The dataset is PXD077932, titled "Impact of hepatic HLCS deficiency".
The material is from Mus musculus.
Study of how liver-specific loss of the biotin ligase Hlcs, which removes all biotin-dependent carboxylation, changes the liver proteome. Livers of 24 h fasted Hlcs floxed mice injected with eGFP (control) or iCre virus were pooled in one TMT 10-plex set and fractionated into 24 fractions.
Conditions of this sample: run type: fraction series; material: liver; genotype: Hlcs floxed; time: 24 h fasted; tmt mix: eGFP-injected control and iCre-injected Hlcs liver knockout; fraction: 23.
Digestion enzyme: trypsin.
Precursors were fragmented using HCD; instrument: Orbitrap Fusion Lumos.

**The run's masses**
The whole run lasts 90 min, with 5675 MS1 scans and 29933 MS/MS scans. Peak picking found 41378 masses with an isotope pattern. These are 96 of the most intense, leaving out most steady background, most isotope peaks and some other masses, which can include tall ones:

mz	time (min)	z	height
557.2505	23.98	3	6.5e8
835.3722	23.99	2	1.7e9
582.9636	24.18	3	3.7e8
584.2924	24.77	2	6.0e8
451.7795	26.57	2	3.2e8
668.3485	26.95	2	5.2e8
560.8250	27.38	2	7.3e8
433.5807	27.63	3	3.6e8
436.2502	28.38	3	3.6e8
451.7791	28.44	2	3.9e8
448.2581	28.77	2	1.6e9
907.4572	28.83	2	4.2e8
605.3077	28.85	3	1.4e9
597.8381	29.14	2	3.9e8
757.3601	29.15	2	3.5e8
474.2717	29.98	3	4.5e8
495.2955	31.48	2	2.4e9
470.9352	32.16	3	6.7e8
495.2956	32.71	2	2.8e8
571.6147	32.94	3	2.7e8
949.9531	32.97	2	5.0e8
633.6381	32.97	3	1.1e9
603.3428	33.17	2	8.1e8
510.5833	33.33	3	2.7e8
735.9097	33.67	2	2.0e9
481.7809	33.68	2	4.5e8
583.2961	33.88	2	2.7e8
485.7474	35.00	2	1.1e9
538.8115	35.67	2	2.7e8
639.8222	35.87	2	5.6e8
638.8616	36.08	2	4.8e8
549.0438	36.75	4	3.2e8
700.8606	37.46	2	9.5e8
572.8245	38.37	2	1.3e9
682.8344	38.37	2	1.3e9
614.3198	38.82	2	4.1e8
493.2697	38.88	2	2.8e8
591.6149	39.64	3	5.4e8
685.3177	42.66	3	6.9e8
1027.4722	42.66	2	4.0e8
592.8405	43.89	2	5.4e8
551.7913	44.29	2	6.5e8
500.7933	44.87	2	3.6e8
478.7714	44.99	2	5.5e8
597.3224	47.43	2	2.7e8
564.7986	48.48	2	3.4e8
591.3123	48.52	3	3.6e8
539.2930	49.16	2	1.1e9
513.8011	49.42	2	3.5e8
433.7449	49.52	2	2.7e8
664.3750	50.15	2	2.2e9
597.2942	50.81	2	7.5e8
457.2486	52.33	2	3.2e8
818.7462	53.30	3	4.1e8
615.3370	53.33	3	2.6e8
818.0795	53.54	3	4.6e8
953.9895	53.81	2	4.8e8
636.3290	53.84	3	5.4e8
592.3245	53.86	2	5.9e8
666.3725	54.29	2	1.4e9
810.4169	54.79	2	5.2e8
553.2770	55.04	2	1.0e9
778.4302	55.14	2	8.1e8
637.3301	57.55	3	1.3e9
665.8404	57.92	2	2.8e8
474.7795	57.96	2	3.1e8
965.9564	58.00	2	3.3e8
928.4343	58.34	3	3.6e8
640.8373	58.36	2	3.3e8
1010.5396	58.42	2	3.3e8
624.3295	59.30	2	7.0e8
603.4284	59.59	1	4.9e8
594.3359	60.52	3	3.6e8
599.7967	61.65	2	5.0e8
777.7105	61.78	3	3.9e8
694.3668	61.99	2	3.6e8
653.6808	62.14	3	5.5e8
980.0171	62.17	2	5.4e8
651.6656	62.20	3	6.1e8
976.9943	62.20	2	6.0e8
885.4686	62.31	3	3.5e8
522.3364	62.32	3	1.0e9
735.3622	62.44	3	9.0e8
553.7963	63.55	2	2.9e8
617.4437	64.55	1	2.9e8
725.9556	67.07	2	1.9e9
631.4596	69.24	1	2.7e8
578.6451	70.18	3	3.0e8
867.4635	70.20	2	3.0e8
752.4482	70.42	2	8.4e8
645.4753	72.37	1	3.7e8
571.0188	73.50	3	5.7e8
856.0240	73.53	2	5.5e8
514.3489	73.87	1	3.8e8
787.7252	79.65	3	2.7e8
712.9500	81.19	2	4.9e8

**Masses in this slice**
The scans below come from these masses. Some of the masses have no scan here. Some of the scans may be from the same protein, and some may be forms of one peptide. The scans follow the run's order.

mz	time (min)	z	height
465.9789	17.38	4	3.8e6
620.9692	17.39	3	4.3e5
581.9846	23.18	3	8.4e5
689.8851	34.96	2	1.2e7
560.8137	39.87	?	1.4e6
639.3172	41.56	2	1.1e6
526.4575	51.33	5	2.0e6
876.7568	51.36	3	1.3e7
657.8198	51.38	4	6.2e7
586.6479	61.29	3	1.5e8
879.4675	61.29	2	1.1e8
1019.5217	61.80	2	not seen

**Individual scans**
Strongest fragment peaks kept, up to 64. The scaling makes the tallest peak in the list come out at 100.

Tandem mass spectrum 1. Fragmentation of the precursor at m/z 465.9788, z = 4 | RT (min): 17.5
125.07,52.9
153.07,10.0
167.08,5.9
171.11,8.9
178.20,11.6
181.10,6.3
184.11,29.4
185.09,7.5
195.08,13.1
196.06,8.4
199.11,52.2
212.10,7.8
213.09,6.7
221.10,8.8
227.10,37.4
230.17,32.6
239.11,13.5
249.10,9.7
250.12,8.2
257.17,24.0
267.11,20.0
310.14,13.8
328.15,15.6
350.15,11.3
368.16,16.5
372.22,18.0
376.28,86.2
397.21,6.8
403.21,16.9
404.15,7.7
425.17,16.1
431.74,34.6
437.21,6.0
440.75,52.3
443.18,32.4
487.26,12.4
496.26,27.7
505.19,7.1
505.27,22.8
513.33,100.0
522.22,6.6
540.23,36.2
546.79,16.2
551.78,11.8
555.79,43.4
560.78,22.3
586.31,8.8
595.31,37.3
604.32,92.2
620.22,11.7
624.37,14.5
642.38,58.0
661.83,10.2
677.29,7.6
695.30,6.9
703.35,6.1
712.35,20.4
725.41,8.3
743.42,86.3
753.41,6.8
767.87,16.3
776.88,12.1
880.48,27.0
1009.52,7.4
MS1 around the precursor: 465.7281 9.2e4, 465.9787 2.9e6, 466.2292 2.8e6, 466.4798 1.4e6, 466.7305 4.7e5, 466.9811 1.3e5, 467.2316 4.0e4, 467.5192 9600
Ranking:
- NPPETDPTEHTEHK[TMT6plex] (very strong, 99%)
Interpreted peaks:
376.28 → y(1) +K[TMT6plex]
513.33 → y(2) +H
257.17 → y(2)++
642.38 → y(3) +E
743.42 → y(4) +T
372.22 → y(4)++
880.48 → y(5) +H
440.75 → y(5)++
1009.52 → y(6) +E
505.27 → y(6)++
555.79 → y(7)++ +T
604.32 → y(8)++ +P
403.21 → y(8)+++
661.83 → y(9)++ +D
712.35 → y(10)++ +T
776.88 → y(11)++ +E
212.10 → b(2) +NP
624.37 → y(3)-H2O
725.41 → y(4)-H2O
431.74 → y(5)-H2O++
496.26 → y(6)-H2O++
546.79 → y(7)-H2O++
595.31 → y(8)-H2O++
703.35 → y(10)-H2O++
767.87 → y(11)-H2O++
195.08 → b(2)-NH3
522.22 → b(5)-NH3
184.11 → a(2)
171.11 → internal PT-CO
181.10 → internal PT-H2O
185.09 → internal DP-CO
199.11 → internal PT
213.09 → internal DP
221.10 → internal HT-H2O
227.10 → internal PE
239.11 → internal HT
249.10 → internal EH-H2O
267.11 → internal EH
310.14 → internal PET-H2O
328.15 → internal PET
350.15 → internal TEH-H2O
368.16 → internal TEH
443.18 → internal PETD
540.23 → internal PPETD
695.30 → internal PTEHTE
230.17 → cleaved tag

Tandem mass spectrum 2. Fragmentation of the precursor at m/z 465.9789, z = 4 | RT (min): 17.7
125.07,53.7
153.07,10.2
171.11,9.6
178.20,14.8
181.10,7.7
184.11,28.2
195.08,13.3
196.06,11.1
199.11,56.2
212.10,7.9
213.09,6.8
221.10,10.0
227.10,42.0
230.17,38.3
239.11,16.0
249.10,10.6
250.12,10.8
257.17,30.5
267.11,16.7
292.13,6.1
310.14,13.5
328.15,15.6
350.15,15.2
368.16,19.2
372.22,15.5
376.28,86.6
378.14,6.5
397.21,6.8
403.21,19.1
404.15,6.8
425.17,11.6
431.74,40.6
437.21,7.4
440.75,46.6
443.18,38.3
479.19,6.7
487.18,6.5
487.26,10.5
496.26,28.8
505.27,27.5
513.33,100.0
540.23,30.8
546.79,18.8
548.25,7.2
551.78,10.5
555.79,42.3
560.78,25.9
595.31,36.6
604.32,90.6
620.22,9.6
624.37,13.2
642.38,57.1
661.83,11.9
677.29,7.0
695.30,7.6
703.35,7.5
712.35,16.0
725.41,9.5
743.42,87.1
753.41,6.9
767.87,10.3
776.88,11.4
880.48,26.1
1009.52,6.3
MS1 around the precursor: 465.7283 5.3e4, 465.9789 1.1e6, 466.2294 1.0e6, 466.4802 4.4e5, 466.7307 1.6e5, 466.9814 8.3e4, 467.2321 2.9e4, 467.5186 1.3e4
Same precursor as scan 1 and at about the same time. Recurring here: scan 1's y(6), y(6)++, y(7)++, y(8)++, y(8)+++, y(9)++, y(10)++ and y(11)++.
Ranking:
- NPPETDPTEHTEHK[TMT6plex] (very strong, 99%)
Interpreted peaks:
376.28 → y(1) +K[TMT6plex]
513.33 → y(2) +H
257.17 → y(2)++
642.38 → y(3) +E
743.42 → y(4) +T
372.22 → y(4)++
880.48 → y(5) +H
440.75 → y(5)++
1009.52 → y(6) +E
505.27 → y(6)++
555.79 → y(7)++ +T
604.32 → y(8)++ +P
403.21 → y(8)+++
661.83 → y(9)++ +D
712.35 → y(10)++ +T
776.88 → y(11)++ +E
212.10 → b(2) +NP
624.37 → y(3)-H2O
725.41 → y(4)-H2O
431.74 → y(5)-H2O++
496.26 → y(6)-H2O++
546.79 → y(7)-H2O++
595.31 → y(8)-H2O++
703.35 → y(10)-H2O++
767.87 → y(11)-H2O++
195.08 → b(2)-NH3
292.13 → b(3)-NH3
184.11 → a(2)
171.11 → internal PT-CO
181.10 → internal PT-H2O
199.11 → internal PT
213.09 → internal DP
221.10 → internal HT-H2O
227.10 → internal PE
239.11 → internal HT
249.10 → internal EH-H2O
267.11 → internal EH
310.14 → internal PET-H2O
328.15 → internal PET
350.15 → internal TEH-H2O
368.16 → internal TEH
443.18 → internal PETD
540.23 → internal PPETD
695.30 → internal PTEHTE
230.17 → cleaved tag

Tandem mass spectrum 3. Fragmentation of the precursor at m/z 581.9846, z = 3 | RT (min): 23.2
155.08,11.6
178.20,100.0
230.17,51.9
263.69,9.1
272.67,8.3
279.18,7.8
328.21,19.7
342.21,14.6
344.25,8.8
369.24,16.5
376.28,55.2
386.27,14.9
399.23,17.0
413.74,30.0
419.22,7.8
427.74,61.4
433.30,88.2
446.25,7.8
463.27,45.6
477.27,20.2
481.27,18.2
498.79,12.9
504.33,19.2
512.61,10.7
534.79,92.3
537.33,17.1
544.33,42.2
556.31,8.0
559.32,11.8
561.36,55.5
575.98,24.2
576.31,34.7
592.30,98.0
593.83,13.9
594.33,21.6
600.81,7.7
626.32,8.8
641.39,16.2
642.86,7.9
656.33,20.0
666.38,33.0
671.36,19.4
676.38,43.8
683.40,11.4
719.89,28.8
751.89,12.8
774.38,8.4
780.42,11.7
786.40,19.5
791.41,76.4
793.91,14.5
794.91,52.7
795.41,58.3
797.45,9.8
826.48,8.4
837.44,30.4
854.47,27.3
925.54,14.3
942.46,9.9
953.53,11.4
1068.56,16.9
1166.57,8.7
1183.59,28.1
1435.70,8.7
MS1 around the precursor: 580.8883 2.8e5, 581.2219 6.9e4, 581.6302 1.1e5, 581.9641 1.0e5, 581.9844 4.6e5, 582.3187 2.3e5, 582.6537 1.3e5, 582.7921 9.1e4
Ranking:
- [TMT6plex]-RPAENGVDDQGK[TMT6plex] (very strong, 99%)
Interpreted peaks:
376.28 → y(1) +K[TMT6plex]
433.30 → y(2) +G
561.36 → y(3) +Q
676.38 → y(4) +D
791.41 → y(5) +D
386.27 → b(1) +[TMT6plex]-R
683.40 → b(4) +PAE
342.21 → b(4)++
797.45 → b(5) +N
399.23 → b(5)++
854.47 → b(6) +G
427.74 → b(6)++
953.53 → b(7) +V
477.27 → b(7)++
1068.56 → b(8) +D
534.79 → b(8)++
1183.59 → b(9) +D
592.30 → b(9)++
656.33 → b(10)++ +Q
544.33 → y(3)-NH3
272.67 → y(3)-NH3++
774.38 → y(5)-NH3
537.33 → b(3)-NH3
666.38 → b(4)-NH3
780.42 → b(5)-NH3
837.44 → b(6)-NH3
419.22 → b(6)-NH3++
1166.57 → b(9)-NH3
826.48 → a(6)
925.54 → a(7)
575.98 → precursor-H2O+++
576.31 → precursor-NH3+++
230.17 → cleaved tag

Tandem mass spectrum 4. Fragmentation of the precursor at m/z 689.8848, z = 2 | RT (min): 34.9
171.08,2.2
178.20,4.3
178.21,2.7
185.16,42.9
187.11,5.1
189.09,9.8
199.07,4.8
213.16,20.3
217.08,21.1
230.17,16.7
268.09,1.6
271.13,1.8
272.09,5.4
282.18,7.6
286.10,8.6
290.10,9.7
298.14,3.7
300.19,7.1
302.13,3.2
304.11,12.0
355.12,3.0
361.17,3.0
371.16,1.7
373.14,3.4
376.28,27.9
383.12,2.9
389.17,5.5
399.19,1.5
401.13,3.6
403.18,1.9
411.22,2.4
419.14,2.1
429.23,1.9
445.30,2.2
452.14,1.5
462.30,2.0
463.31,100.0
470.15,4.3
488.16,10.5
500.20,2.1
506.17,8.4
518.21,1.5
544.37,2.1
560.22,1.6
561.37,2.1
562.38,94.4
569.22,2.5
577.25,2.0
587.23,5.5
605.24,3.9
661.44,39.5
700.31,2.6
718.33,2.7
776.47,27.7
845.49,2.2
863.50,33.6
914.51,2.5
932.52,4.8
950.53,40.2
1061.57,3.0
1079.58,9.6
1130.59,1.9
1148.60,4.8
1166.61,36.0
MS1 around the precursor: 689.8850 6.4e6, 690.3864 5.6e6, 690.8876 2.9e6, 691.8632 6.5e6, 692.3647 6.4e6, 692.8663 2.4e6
Ranking:
- LVSESSDVVSK[TMT6plex] (very strong, 99%)
Interpreted peaks:
376.28 → y(1) +K[TMT6plex]
463.31 → y(2) +S
562.38 → y(3) +V
661.44 → y(4) +V
776.47 → y(5) +D
863.50 → y(6) +S
950.53 → y(7) +S
1079.58 → y(8) +E
1166.61 → y(9) +S
213.16 → b(2) +LV
300.19 → b(3) +S
429.23 → b(4) +E
718.33 → b(7) +SSD
445.30 → y(2)-H2O
544.37 → y(3)-H2O
845.49 → y(6)-H2O
932.52 → y(7)-H2O
1061.57 → y(8)-H2O
1148.60 → y(9)-H2O
282.18 → b(3)-H2O
411.22 → b(4)-H2O
700.31 → b(7)-H2O
185.16 → a(2)
187.11 → internal VS
189.09 → internal SE-CO
199.07 → internal SE-H2O
217.08 → internal SE
272.09 → internal SSD-H2O
286.10 → internal SES-H2O
290.10 → internal SSD
302.13 → internal SDV
304.11 → internal SES
389.17 → internal SSDV
403.18 → internal VSES
419.14 → internal ESSD
230.17 → cleaved tag

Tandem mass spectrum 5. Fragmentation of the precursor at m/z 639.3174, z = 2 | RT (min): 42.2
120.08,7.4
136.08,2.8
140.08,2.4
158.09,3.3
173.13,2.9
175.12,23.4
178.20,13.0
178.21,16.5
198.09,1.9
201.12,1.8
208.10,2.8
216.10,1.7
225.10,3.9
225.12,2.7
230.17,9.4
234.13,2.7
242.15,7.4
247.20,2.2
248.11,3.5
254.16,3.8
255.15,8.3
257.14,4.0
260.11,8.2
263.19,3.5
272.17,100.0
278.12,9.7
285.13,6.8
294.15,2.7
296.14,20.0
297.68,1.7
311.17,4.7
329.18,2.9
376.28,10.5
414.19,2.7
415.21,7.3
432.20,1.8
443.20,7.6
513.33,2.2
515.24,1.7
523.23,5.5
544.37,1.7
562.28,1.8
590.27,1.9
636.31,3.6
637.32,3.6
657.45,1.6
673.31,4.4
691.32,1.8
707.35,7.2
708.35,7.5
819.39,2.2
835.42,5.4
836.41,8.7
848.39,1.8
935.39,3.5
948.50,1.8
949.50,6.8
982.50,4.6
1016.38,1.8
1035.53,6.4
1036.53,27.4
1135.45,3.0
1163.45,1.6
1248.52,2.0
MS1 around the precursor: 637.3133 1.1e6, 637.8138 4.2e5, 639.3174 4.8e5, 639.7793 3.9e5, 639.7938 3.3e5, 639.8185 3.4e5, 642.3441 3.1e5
Ranking:
- ASHFFTVTDPR (very strong, 99%)
Interpreted peaks:
175.12 → y(1) +R
272.17 → y(2) +P
982.50 → y(8)
296.14 → b(3) +ASH
443.20 → b(4) +F
590.27 → b(5) +F
691.32 → b(6) +T
158.09 → y(1)-NH3
254.16 → y(2)-H2O
255.15 → y(2)-NH3
278.12 → b(3)-H2O
673.31 → b(6)-H2O
415.21 → a(4)
562.28 → a(5)
173.13 → internal TV-CO
201.12 → internal TV
225.10 → internal SH
257.14 → internal HF-CO
285.13 → internal HF
432.20 → internal HFF
120.08 → imm(F)

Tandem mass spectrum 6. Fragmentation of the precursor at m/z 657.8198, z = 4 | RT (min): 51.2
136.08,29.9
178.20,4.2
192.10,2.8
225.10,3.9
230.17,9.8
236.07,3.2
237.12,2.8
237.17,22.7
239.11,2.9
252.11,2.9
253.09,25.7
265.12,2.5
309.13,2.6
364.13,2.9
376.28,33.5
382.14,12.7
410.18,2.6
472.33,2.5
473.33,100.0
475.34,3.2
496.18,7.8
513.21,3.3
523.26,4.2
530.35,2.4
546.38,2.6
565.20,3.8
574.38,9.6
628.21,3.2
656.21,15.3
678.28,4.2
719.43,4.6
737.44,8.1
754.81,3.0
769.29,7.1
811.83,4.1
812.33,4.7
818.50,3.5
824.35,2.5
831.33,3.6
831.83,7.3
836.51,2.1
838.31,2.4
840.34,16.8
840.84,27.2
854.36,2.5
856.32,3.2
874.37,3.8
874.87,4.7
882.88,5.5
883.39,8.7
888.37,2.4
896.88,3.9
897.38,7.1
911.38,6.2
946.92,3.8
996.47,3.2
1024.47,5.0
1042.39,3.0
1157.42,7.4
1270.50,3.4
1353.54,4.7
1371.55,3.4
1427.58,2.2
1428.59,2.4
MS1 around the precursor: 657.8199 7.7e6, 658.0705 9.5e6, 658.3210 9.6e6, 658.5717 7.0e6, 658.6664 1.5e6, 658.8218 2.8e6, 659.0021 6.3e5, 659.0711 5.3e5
Ranking:
- DHENC[Carbamidomethyl]ISGEDITHNGIVYTPK[TMT6plex] (very strong, 99%)
Interpreted peaks:
376.28 → y(1) +K[TMT6plex]
473.33 → y(2) +P
237.17 → y(2)++
574.38 → y(3) +T
737.44 → y(4) +Y
836.51 → y(5) +V
253.09 → b(2) +DH
382.14 → b(3) +E
496.18 → b(4) +N
656.21 → b(5) +C[Carbamidomethyl]
769.29 → b(6) +I
856.32 → b(7) +S
1042.39 → b(9) +GE
1157.42 → b(10) +D
1270.50 → b(11) +I
1371.55 → b(12) +T
754.81 → b(13)++ +H
811.83 → b(14)++ +N
840.34 → b(15)++ +G
896.88 → b(16)++ +I
719.43 → y(4)-H2O
818.50 → y(5)-H2O
364.13 → b(3)-H2O
838.31 → b(7)-H2O
1353.54 → b(12)-H2O
831.33 → b(15)-H2O++
831.83 → b(15)-NH3++
888.37 → b(16)-NH3++
225.10 → a(2)
628.21 → a(5)
237.12 → internal YT-CO
239.11 → internal TH
252.11 → internal HN
265.12 → internal YT
309.13 → internal HNG
410.18 → internal THNG
136.08 → imm(Y)
230.17 → cleaved tag
812.33 → b(14)++ M+1
840.84 → b(15)++ M+1
897.38 → b(16)++ M+1

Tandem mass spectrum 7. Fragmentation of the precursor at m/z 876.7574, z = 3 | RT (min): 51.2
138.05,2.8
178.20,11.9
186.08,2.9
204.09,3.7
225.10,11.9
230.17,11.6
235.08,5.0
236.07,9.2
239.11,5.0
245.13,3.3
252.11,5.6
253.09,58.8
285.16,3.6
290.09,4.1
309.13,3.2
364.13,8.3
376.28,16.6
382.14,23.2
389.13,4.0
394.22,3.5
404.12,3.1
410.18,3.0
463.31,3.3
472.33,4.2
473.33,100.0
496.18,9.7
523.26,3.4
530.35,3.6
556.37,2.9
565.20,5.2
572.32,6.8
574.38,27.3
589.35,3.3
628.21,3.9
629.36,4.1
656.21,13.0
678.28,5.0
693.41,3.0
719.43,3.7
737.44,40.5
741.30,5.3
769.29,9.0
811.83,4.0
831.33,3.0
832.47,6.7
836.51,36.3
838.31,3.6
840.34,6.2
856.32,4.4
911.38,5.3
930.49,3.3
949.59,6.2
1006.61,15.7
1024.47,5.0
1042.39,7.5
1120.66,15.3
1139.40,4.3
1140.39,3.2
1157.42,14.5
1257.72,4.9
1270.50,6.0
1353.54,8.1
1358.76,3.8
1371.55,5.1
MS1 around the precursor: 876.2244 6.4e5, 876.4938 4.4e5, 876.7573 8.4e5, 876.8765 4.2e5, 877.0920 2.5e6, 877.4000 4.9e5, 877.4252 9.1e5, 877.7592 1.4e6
Same neutral mass as scan 6, at another charge and at about the same time. The peaks in common include scan 6's b(12), b(14)++, b(15)++, y(1), y(2), y(3), y(4) and y(5).
Ranking:
- DHENC[Carbamidomethyl]ISGEDITHNGIVYTPK[TMT6plex] (very strong, 99%)
Interpreted peaks:
376.28 → y(1) +K[TMT6plex]
473.33 → y(2) +P
574.38 → y(3) +T
737.44 → y(4) +Y
836.51 → y(5) +V
949.59 → y(6) +I
1006.61 → y(7) +G
1120.66 → y(8) +N
1257.72 → y(9) +H
629.36 → y(9)++
1358.76 → y(10) +T
930.49 → y(15)++
253.09 → b(2) +DH
382.14 → b(3) +E
496.18 → b(4) +N
656.21 → b(5) +C[Carbamidomethyl]
769.29 → b(6) +I
856.32 → b(7) +S
1042.39 → b(9) +GE
1157.42 → b(10) +D
1270.50 → b(11) +I
1371.55 → b(12) +T
811.83 → b(14)++ +HN
840.34 → b(15)++ +G
556.37 → y(3)-H2O
719.43 → y(4)-H2O
235.08 → b(2)-H2O
364.13 → b(3)-H2O
838.31 → b(7)-H2O
1139.40 → b(10)-H2O
1140.39 → b(10)-NH3
1353.54 → b(12)-H2O
831.33 → b(15)-H2O++
225.10 → a(2)
628.21 → a(5)
741.30 → a(6)
239.11 → internal TH
252.11 → internal HN
285.16 → internal NGI
309.13 → internal HNG
389.13 → internal SGED
404.12 → internal ENC[Carbamidomethyl]
410.18 → internal THNG
230.17 → cleaved tag

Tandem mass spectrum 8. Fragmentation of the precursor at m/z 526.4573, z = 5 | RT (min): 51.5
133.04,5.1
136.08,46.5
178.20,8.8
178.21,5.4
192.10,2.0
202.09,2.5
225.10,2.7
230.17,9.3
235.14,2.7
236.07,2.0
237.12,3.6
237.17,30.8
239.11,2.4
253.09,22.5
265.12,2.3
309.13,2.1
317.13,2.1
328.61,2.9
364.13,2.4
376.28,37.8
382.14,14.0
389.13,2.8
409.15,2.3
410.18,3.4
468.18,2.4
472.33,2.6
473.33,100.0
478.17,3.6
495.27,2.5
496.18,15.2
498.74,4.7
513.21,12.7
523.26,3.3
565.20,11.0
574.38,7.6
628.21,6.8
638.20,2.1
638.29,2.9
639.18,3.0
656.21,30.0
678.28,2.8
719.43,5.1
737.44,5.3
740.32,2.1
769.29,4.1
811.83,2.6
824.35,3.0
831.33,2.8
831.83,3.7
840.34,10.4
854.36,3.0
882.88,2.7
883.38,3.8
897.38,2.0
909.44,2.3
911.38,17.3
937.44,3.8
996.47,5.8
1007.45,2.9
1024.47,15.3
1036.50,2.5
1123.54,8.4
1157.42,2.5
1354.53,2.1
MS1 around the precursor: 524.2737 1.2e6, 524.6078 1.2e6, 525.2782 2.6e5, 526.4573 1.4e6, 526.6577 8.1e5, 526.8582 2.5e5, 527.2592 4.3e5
The same neutral mass as scan 6, at another charge and at about the same time. Shared peaks include that scan's b(10), b(14)++, b(15)++, y(1), y(2), y(2)++, y(3) and y(4).
Ranking:
- DHENC[Carbamidomethyl]ISGEDITHNGIVYTPK[TMT6plex] (very strong, 99%)
Interpreted peaks:
376.28 → y(1) +K[TMT6plex]
473.33 → y(2) +P
237.17 → y(2)++
574.38 → y(3) +T
737.44 → y(4) +Y
253.09 → b(2) +DH
382.14 → b(3) +E
496.18 → b(4) +N
656.21 → b(5) +C[Carbamidomethyl]
328.61 → b(5)++
769.29 → b(6) +I
1157.42 → b(10)
811.83 → b(14)++
840.34 → b(15)++ +G
719.43 → y(4)-H2O
364.13 → b(3)-H2O
478.17 → b(4)-H2O
638.20 → b(5)-H2O
639.18 → b(5)-NH3
1354.53 → b(12)-NH3
831.33 → b(15)-H2O++
831.83 → b(15)-NH3++
225.10 → a(2)
468.18 → a(4)
628.21 → a(5)
237.12 → internal YT-CO
239.11 → internal TH
265.12 → internal YT
309.13 → internal HNG
389.13 → internal SGED
410.18 → internal THNG
133.04 → imm(C(cam))
136.08 → imm(Y)
230.17 → cleaved tag

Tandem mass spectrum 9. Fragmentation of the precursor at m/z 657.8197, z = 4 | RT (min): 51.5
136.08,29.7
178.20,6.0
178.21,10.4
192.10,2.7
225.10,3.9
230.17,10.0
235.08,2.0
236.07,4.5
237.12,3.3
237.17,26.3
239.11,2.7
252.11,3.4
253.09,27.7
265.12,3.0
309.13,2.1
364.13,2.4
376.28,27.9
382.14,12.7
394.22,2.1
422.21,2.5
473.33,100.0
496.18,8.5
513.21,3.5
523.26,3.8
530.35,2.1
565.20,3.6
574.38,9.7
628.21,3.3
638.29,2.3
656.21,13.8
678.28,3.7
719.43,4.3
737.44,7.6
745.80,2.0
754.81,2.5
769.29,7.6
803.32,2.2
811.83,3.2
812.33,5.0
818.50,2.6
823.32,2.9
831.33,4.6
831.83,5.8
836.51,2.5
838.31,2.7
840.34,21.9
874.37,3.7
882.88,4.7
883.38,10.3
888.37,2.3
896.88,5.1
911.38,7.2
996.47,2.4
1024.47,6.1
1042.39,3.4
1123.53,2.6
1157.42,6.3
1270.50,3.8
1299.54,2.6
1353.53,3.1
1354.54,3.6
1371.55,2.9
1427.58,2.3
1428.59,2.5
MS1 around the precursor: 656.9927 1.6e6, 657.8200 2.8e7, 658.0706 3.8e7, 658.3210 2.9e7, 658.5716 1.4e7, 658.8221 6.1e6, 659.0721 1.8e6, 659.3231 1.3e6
Same precursor as scan 6 and at about the same time. The peaks in common include scan 6's b(15)++, b(16)++, y(1), y(2), y(2)++, y(3), y(4) and y(5).
Ranking:
- DHENC[Carbamidomethyl]ISGEDITHNGIVYTPK[TMT6plex] (very strong, 99%)
Interpreted peaks:
376.28 → y(1) +K[TMT6plex]
473.33 → y(2) +P
237.17 → y(2)++
574.38 → y(3) +T
737.44 → y(4) +Y
836.51 → y(5) +V
253.09 → b(2) +DH
382.14 → b(3) +E
496.18 → b(4) +N
656.21 → b(5) +C[Carbamidomethyl]
769.29 → b(6) +I
1042.39 → b(9) +SGE
1157.42 → b(10) +D
1270.50 → b(11) +I
1371.55 → b(12) +T
754.81 → b(13)++ +H
811.83 → b(14)++ +N
840.34 → b(15)++ +G
896.88 → b(16)++ +I
719.43 → y(4)-H2O
818.50 → y(5)-H2O
235.08 → b(2)-H2O
364.13 → b(3)-H2O
838.31 → b(7)-H2O
1353.53 → b(12)-H2O
745.80 → b(13)-H2O++
803.32 → b(14)-NH3++
831.33 → b(15)-H2O++
831.83 → b(15)-NH3++
888.37 → b(16)-NH3++
225.10 → a(2)
628.21 → a(5)
237.12 → internal YT-CO
239.11 → internal TH
252.11 → internal HN
265.12 → internal YT
309.13 → internal HNG
422.21 → internal HNGI
136.08 → imm(Y)
230.17 → cleaved tag
812.33 → b(14)++ M+1
1354.54 → b(12)-H2O M+1

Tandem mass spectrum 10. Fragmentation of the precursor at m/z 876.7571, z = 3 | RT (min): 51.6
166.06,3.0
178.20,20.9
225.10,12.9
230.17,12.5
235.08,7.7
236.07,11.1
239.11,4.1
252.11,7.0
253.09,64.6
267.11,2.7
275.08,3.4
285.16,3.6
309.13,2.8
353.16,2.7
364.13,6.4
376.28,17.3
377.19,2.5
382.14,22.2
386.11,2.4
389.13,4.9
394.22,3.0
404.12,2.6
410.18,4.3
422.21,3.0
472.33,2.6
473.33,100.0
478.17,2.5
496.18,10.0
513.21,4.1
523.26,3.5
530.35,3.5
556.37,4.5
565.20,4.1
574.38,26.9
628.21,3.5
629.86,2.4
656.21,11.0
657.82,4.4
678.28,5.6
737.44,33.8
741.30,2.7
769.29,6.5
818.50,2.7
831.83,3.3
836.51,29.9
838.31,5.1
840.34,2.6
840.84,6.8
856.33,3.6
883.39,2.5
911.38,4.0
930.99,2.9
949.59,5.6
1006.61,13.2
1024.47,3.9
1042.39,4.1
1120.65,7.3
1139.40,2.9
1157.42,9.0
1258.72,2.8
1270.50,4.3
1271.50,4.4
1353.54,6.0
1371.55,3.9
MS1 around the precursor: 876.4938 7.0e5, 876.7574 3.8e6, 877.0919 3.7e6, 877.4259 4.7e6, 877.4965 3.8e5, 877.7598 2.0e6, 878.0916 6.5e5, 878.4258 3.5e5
Same neutral mass as scan 9, in a different charge state and at about the same time. Recurring here: scan 9's b(11), b(12), b(15)++, y(1), y(2), y(3), y(4) and y(5).
Ranking:
- DHENC[Carbamidomethyl]ISGEDITHNGIVYTPK[TMT6plex] (very strong, 99%)
Interpreted peaks:
376.28 → y(1) +K[TMT6plex]
473.33 → y(2) +P
574.38 → y(3) +T
737.44 → y(4) +Y
836.51 → y(5) +V
949.59 → y(6) +I
1006.61 → y(7) +G
1120.65 → y(8) +N
253.09 → b(2) +DH
382.14 → b(3) +E
496.18 → b(4) +N
656.21 → b(5) +C[Carbamidomethyl]
769.29 → b(6) +I
856.33 → b(7) +S
1042.39 → b(9) +GE
1157.42 → b(10) +D
1270.50 → b(11) +I
1371.55 → b(12) +T
840.34 → b(15)++ +HNG
556.37 → y(3)-H2O
818.50 → y(5)-H2O
235.08 → b(2)-H2O
364.13 → b(3)-H2O
478.17 → b(4)-H2O
838.31 → b(7)-H2O
1139.40 → b(10)-H2O
1353.54 → b(12)-H2O
831.83 → b(15)-NH3++
225.10 → a(2)
628.21 → a(5)
741.30 → a(6)
239.11 → internal TH
252.11 → internal HN
267.11 → internal HE
275.08 → internal NC[Carbamidomethyl]
285.16 → internal NGI
309.13 → internal HNG
353.16 → internal THN
386.11 → internal ENC[Carbamidomethyl]-H2O
389.13 → internal SGED
404.12 → internal ENC[Carbamidomethyl]
410.18 → internal THNG
422.21 → internal HNGI
230.17 → cleaved tag
1271.50 → b(11) M+1

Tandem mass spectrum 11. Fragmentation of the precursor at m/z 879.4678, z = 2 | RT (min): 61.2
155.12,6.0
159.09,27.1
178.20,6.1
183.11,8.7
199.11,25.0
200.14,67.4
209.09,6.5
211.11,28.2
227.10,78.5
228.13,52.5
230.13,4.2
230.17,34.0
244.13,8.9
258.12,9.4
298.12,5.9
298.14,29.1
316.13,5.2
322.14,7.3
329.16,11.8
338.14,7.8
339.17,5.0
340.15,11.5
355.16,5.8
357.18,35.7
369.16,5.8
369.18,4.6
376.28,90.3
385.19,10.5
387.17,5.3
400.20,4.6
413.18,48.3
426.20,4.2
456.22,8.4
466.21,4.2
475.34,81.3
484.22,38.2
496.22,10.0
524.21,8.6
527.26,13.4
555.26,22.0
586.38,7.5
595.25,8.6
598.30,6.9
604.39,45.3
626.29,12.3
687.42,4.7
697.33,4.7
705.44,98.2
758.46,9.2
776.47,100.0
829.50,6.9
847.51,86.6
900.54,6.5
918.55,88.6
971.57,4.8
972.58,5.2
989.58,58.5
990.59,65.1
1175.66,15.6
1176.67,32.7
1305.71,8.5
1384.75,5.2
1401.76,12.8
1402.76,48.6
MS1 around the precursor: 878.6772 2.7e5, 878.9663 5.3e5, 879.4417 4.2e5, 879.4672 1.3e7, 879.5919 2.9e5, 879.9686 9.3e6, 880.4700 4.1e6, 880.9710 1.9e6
Ranking:
- NLEPEWAAAATEVK[TMT6plex] (very strong, 99%)
Interpreted peaks:
376.28 → y(1) +K[TMT6plex]
475.34 → y(2) +V
604.39 → y(3) +E
705.44 → y(4) +T
776.47 → y(5) +A
847.51 → y(6) +A
918.55 → y(7) +A
989.58 → y(8) +A
1175.66 → y(9) +W
1401.76 → y(11) +PE
228.13 → b(2) +NL
357.18 → b(3) +E
586.38 → y(3)-H2O
687.42 → y(4)-H2O
758.46 → y(5)-H2O
829.50 → y(6)-H2O
900.54 → y(7)-H2O
971.57 → y(8)-H2O
211.11 → b(2)-NH3
339.17 → b(3)-H2O
340.15 → b(3)-NH3
200.14 → a(2)
199.11 → internal EP-CO
209.09 → internal EP-H2O
227.10 → internal EP
230.13 → internal WA-CO
244.13 → internal AAT
258.12 → internal WA
298.12 → internal EW-H2O
316.13 → internal EW
329.16 → internal WAA
369.16 → internal EWA-H2O
387.17 → internal EWA
400.20 → internal WAAA
413.18 → internal PEW
484.22 → internal PEWA
555.26 → internal PEWAA
626.29 → internal PEWAAA
159.09 → imm(W)
230.17 → cleaved tag
972.58 → y(8)-H2O M+1
990.59 → y(8) M+1

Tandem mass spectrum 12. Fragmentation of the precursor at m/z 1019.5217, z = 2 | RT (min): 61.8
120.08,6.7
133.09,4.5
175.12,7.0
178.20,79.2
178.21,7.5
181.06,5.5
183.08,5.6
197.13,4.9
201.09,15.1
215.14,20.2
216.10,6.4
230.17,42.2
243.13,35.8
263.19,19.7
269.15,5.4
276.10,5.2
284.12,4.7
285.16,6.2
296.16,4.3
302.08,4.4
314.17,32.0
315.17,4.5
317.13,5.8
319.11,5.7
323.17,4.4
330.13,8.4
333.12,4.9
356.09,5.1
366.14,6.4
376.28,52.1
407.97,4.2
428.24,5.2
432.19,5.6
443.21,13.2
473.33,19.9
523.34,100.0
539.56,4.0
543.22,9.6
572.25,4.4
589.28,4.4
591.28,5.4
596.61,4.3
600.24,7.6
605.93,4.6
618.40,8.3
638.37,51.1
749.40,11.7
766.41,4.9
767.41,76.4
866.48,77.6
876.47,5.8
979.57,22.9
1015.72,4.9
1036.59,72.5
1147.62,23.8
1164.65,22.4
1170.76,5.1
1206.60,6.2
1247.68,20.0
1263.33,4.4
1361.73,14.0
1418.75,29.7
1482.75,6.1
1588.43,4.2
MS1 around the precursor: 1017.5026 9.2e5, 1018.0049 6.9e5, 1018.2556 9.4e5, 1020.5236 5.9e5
Ranking:
- LEAELGNM[Oxidation]QGLVEDFK[TMT6plex] (very strong, 99%)
Interpreted peaks:
376.28 → y(1) +K[TMT6plex]
523.34 → y(2) +F
638.37 → y(3) +D
767.41 → y(4) +E
866.48 → y(5) +V
979.57 → y(6) +L
1036.59 → y(7) +G
1164.65 → y(8) +Q
1482.75 → y(11) +GNM[Oxidation]
243.13 → b(2) +LE
314.17 → b(3) +A
443.21 → b(4) +E
749.40 → y(4)-H2O
1147.62 → y(8)-NH3
1247.68 → y(9)-CH4SO
1361.73 → y(10)-CH4SO
1418.75 → y(11)-CH4SO
296.16 → b(3)-H2O
215.14 → a(2)
183.08 → internal EA-H2O
201.09 → internal EA
276.10 → internal M[Oxidation]Q
285.16 → internal LGN
319.11 → internal GNM[Oxidation]
330.13 → internal EAE
333.12 → internal M[Oxidation]QG
432.19 → internal LGNM[Oxidation]
120.08 → imm(F)
230.17 → cleaved tag

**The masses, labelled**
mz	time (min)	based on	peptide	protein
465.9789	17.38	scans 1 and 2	NPPETDPTEHTEHK[TMT6plex]	Ces1c
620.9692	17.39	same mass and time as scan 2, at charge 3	NPPETDPTEHTEHK[TMT6plex]	Ces1c
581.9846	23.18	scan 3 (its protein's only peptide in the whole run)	[TMT6plex]-RPAENGVDDQGK[TMT6plex]	Rpf2 (rests on one peptide)
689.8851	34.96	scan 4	LVSESSDVVSK[TMT6plex]	Krt8 (or a close relative)
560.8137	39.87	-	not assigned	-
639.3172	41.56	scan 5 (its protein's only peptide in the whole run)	ASHFFTVTDPR	Sfxn1 (rests on one peptide)
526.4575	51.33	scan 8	DHENC[Carbamidomethyl]ISGEDITHNGIVYTPK[TMT6plex]	Pzp
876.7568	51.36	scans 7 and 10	DHENC[Carbamidomethyl]ISGEDITHNGIVYTPK[TMT6plex]	Pzp
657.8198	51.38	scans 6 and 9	DHENC[Carbamidomethyl]ISGEDITHNGIVYTPK[TMT6plex]	Pzp
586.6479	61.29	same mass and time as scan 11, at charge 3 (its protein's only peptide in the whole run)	NLEPEWAAAATEVK[TMT6plex]	Pdia6 (rests on one peptide)
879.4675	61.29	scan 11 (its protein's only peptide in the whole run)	NLEPEWAAAATEVK[TMT6plex]	Pdia6 (rests on one peptide)
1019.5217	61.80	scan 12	LEAELGNM[Oxidation]QGLVEDFK[TMT6plex]	Krt8 (or a close relative)

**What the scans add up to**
- Scans 4 and 12: 2 peptides of Keratin, type II cytoskeletal 8 (Krt8, P11679). These scans cover residues 167-182 and 480-490 of its 490 residues.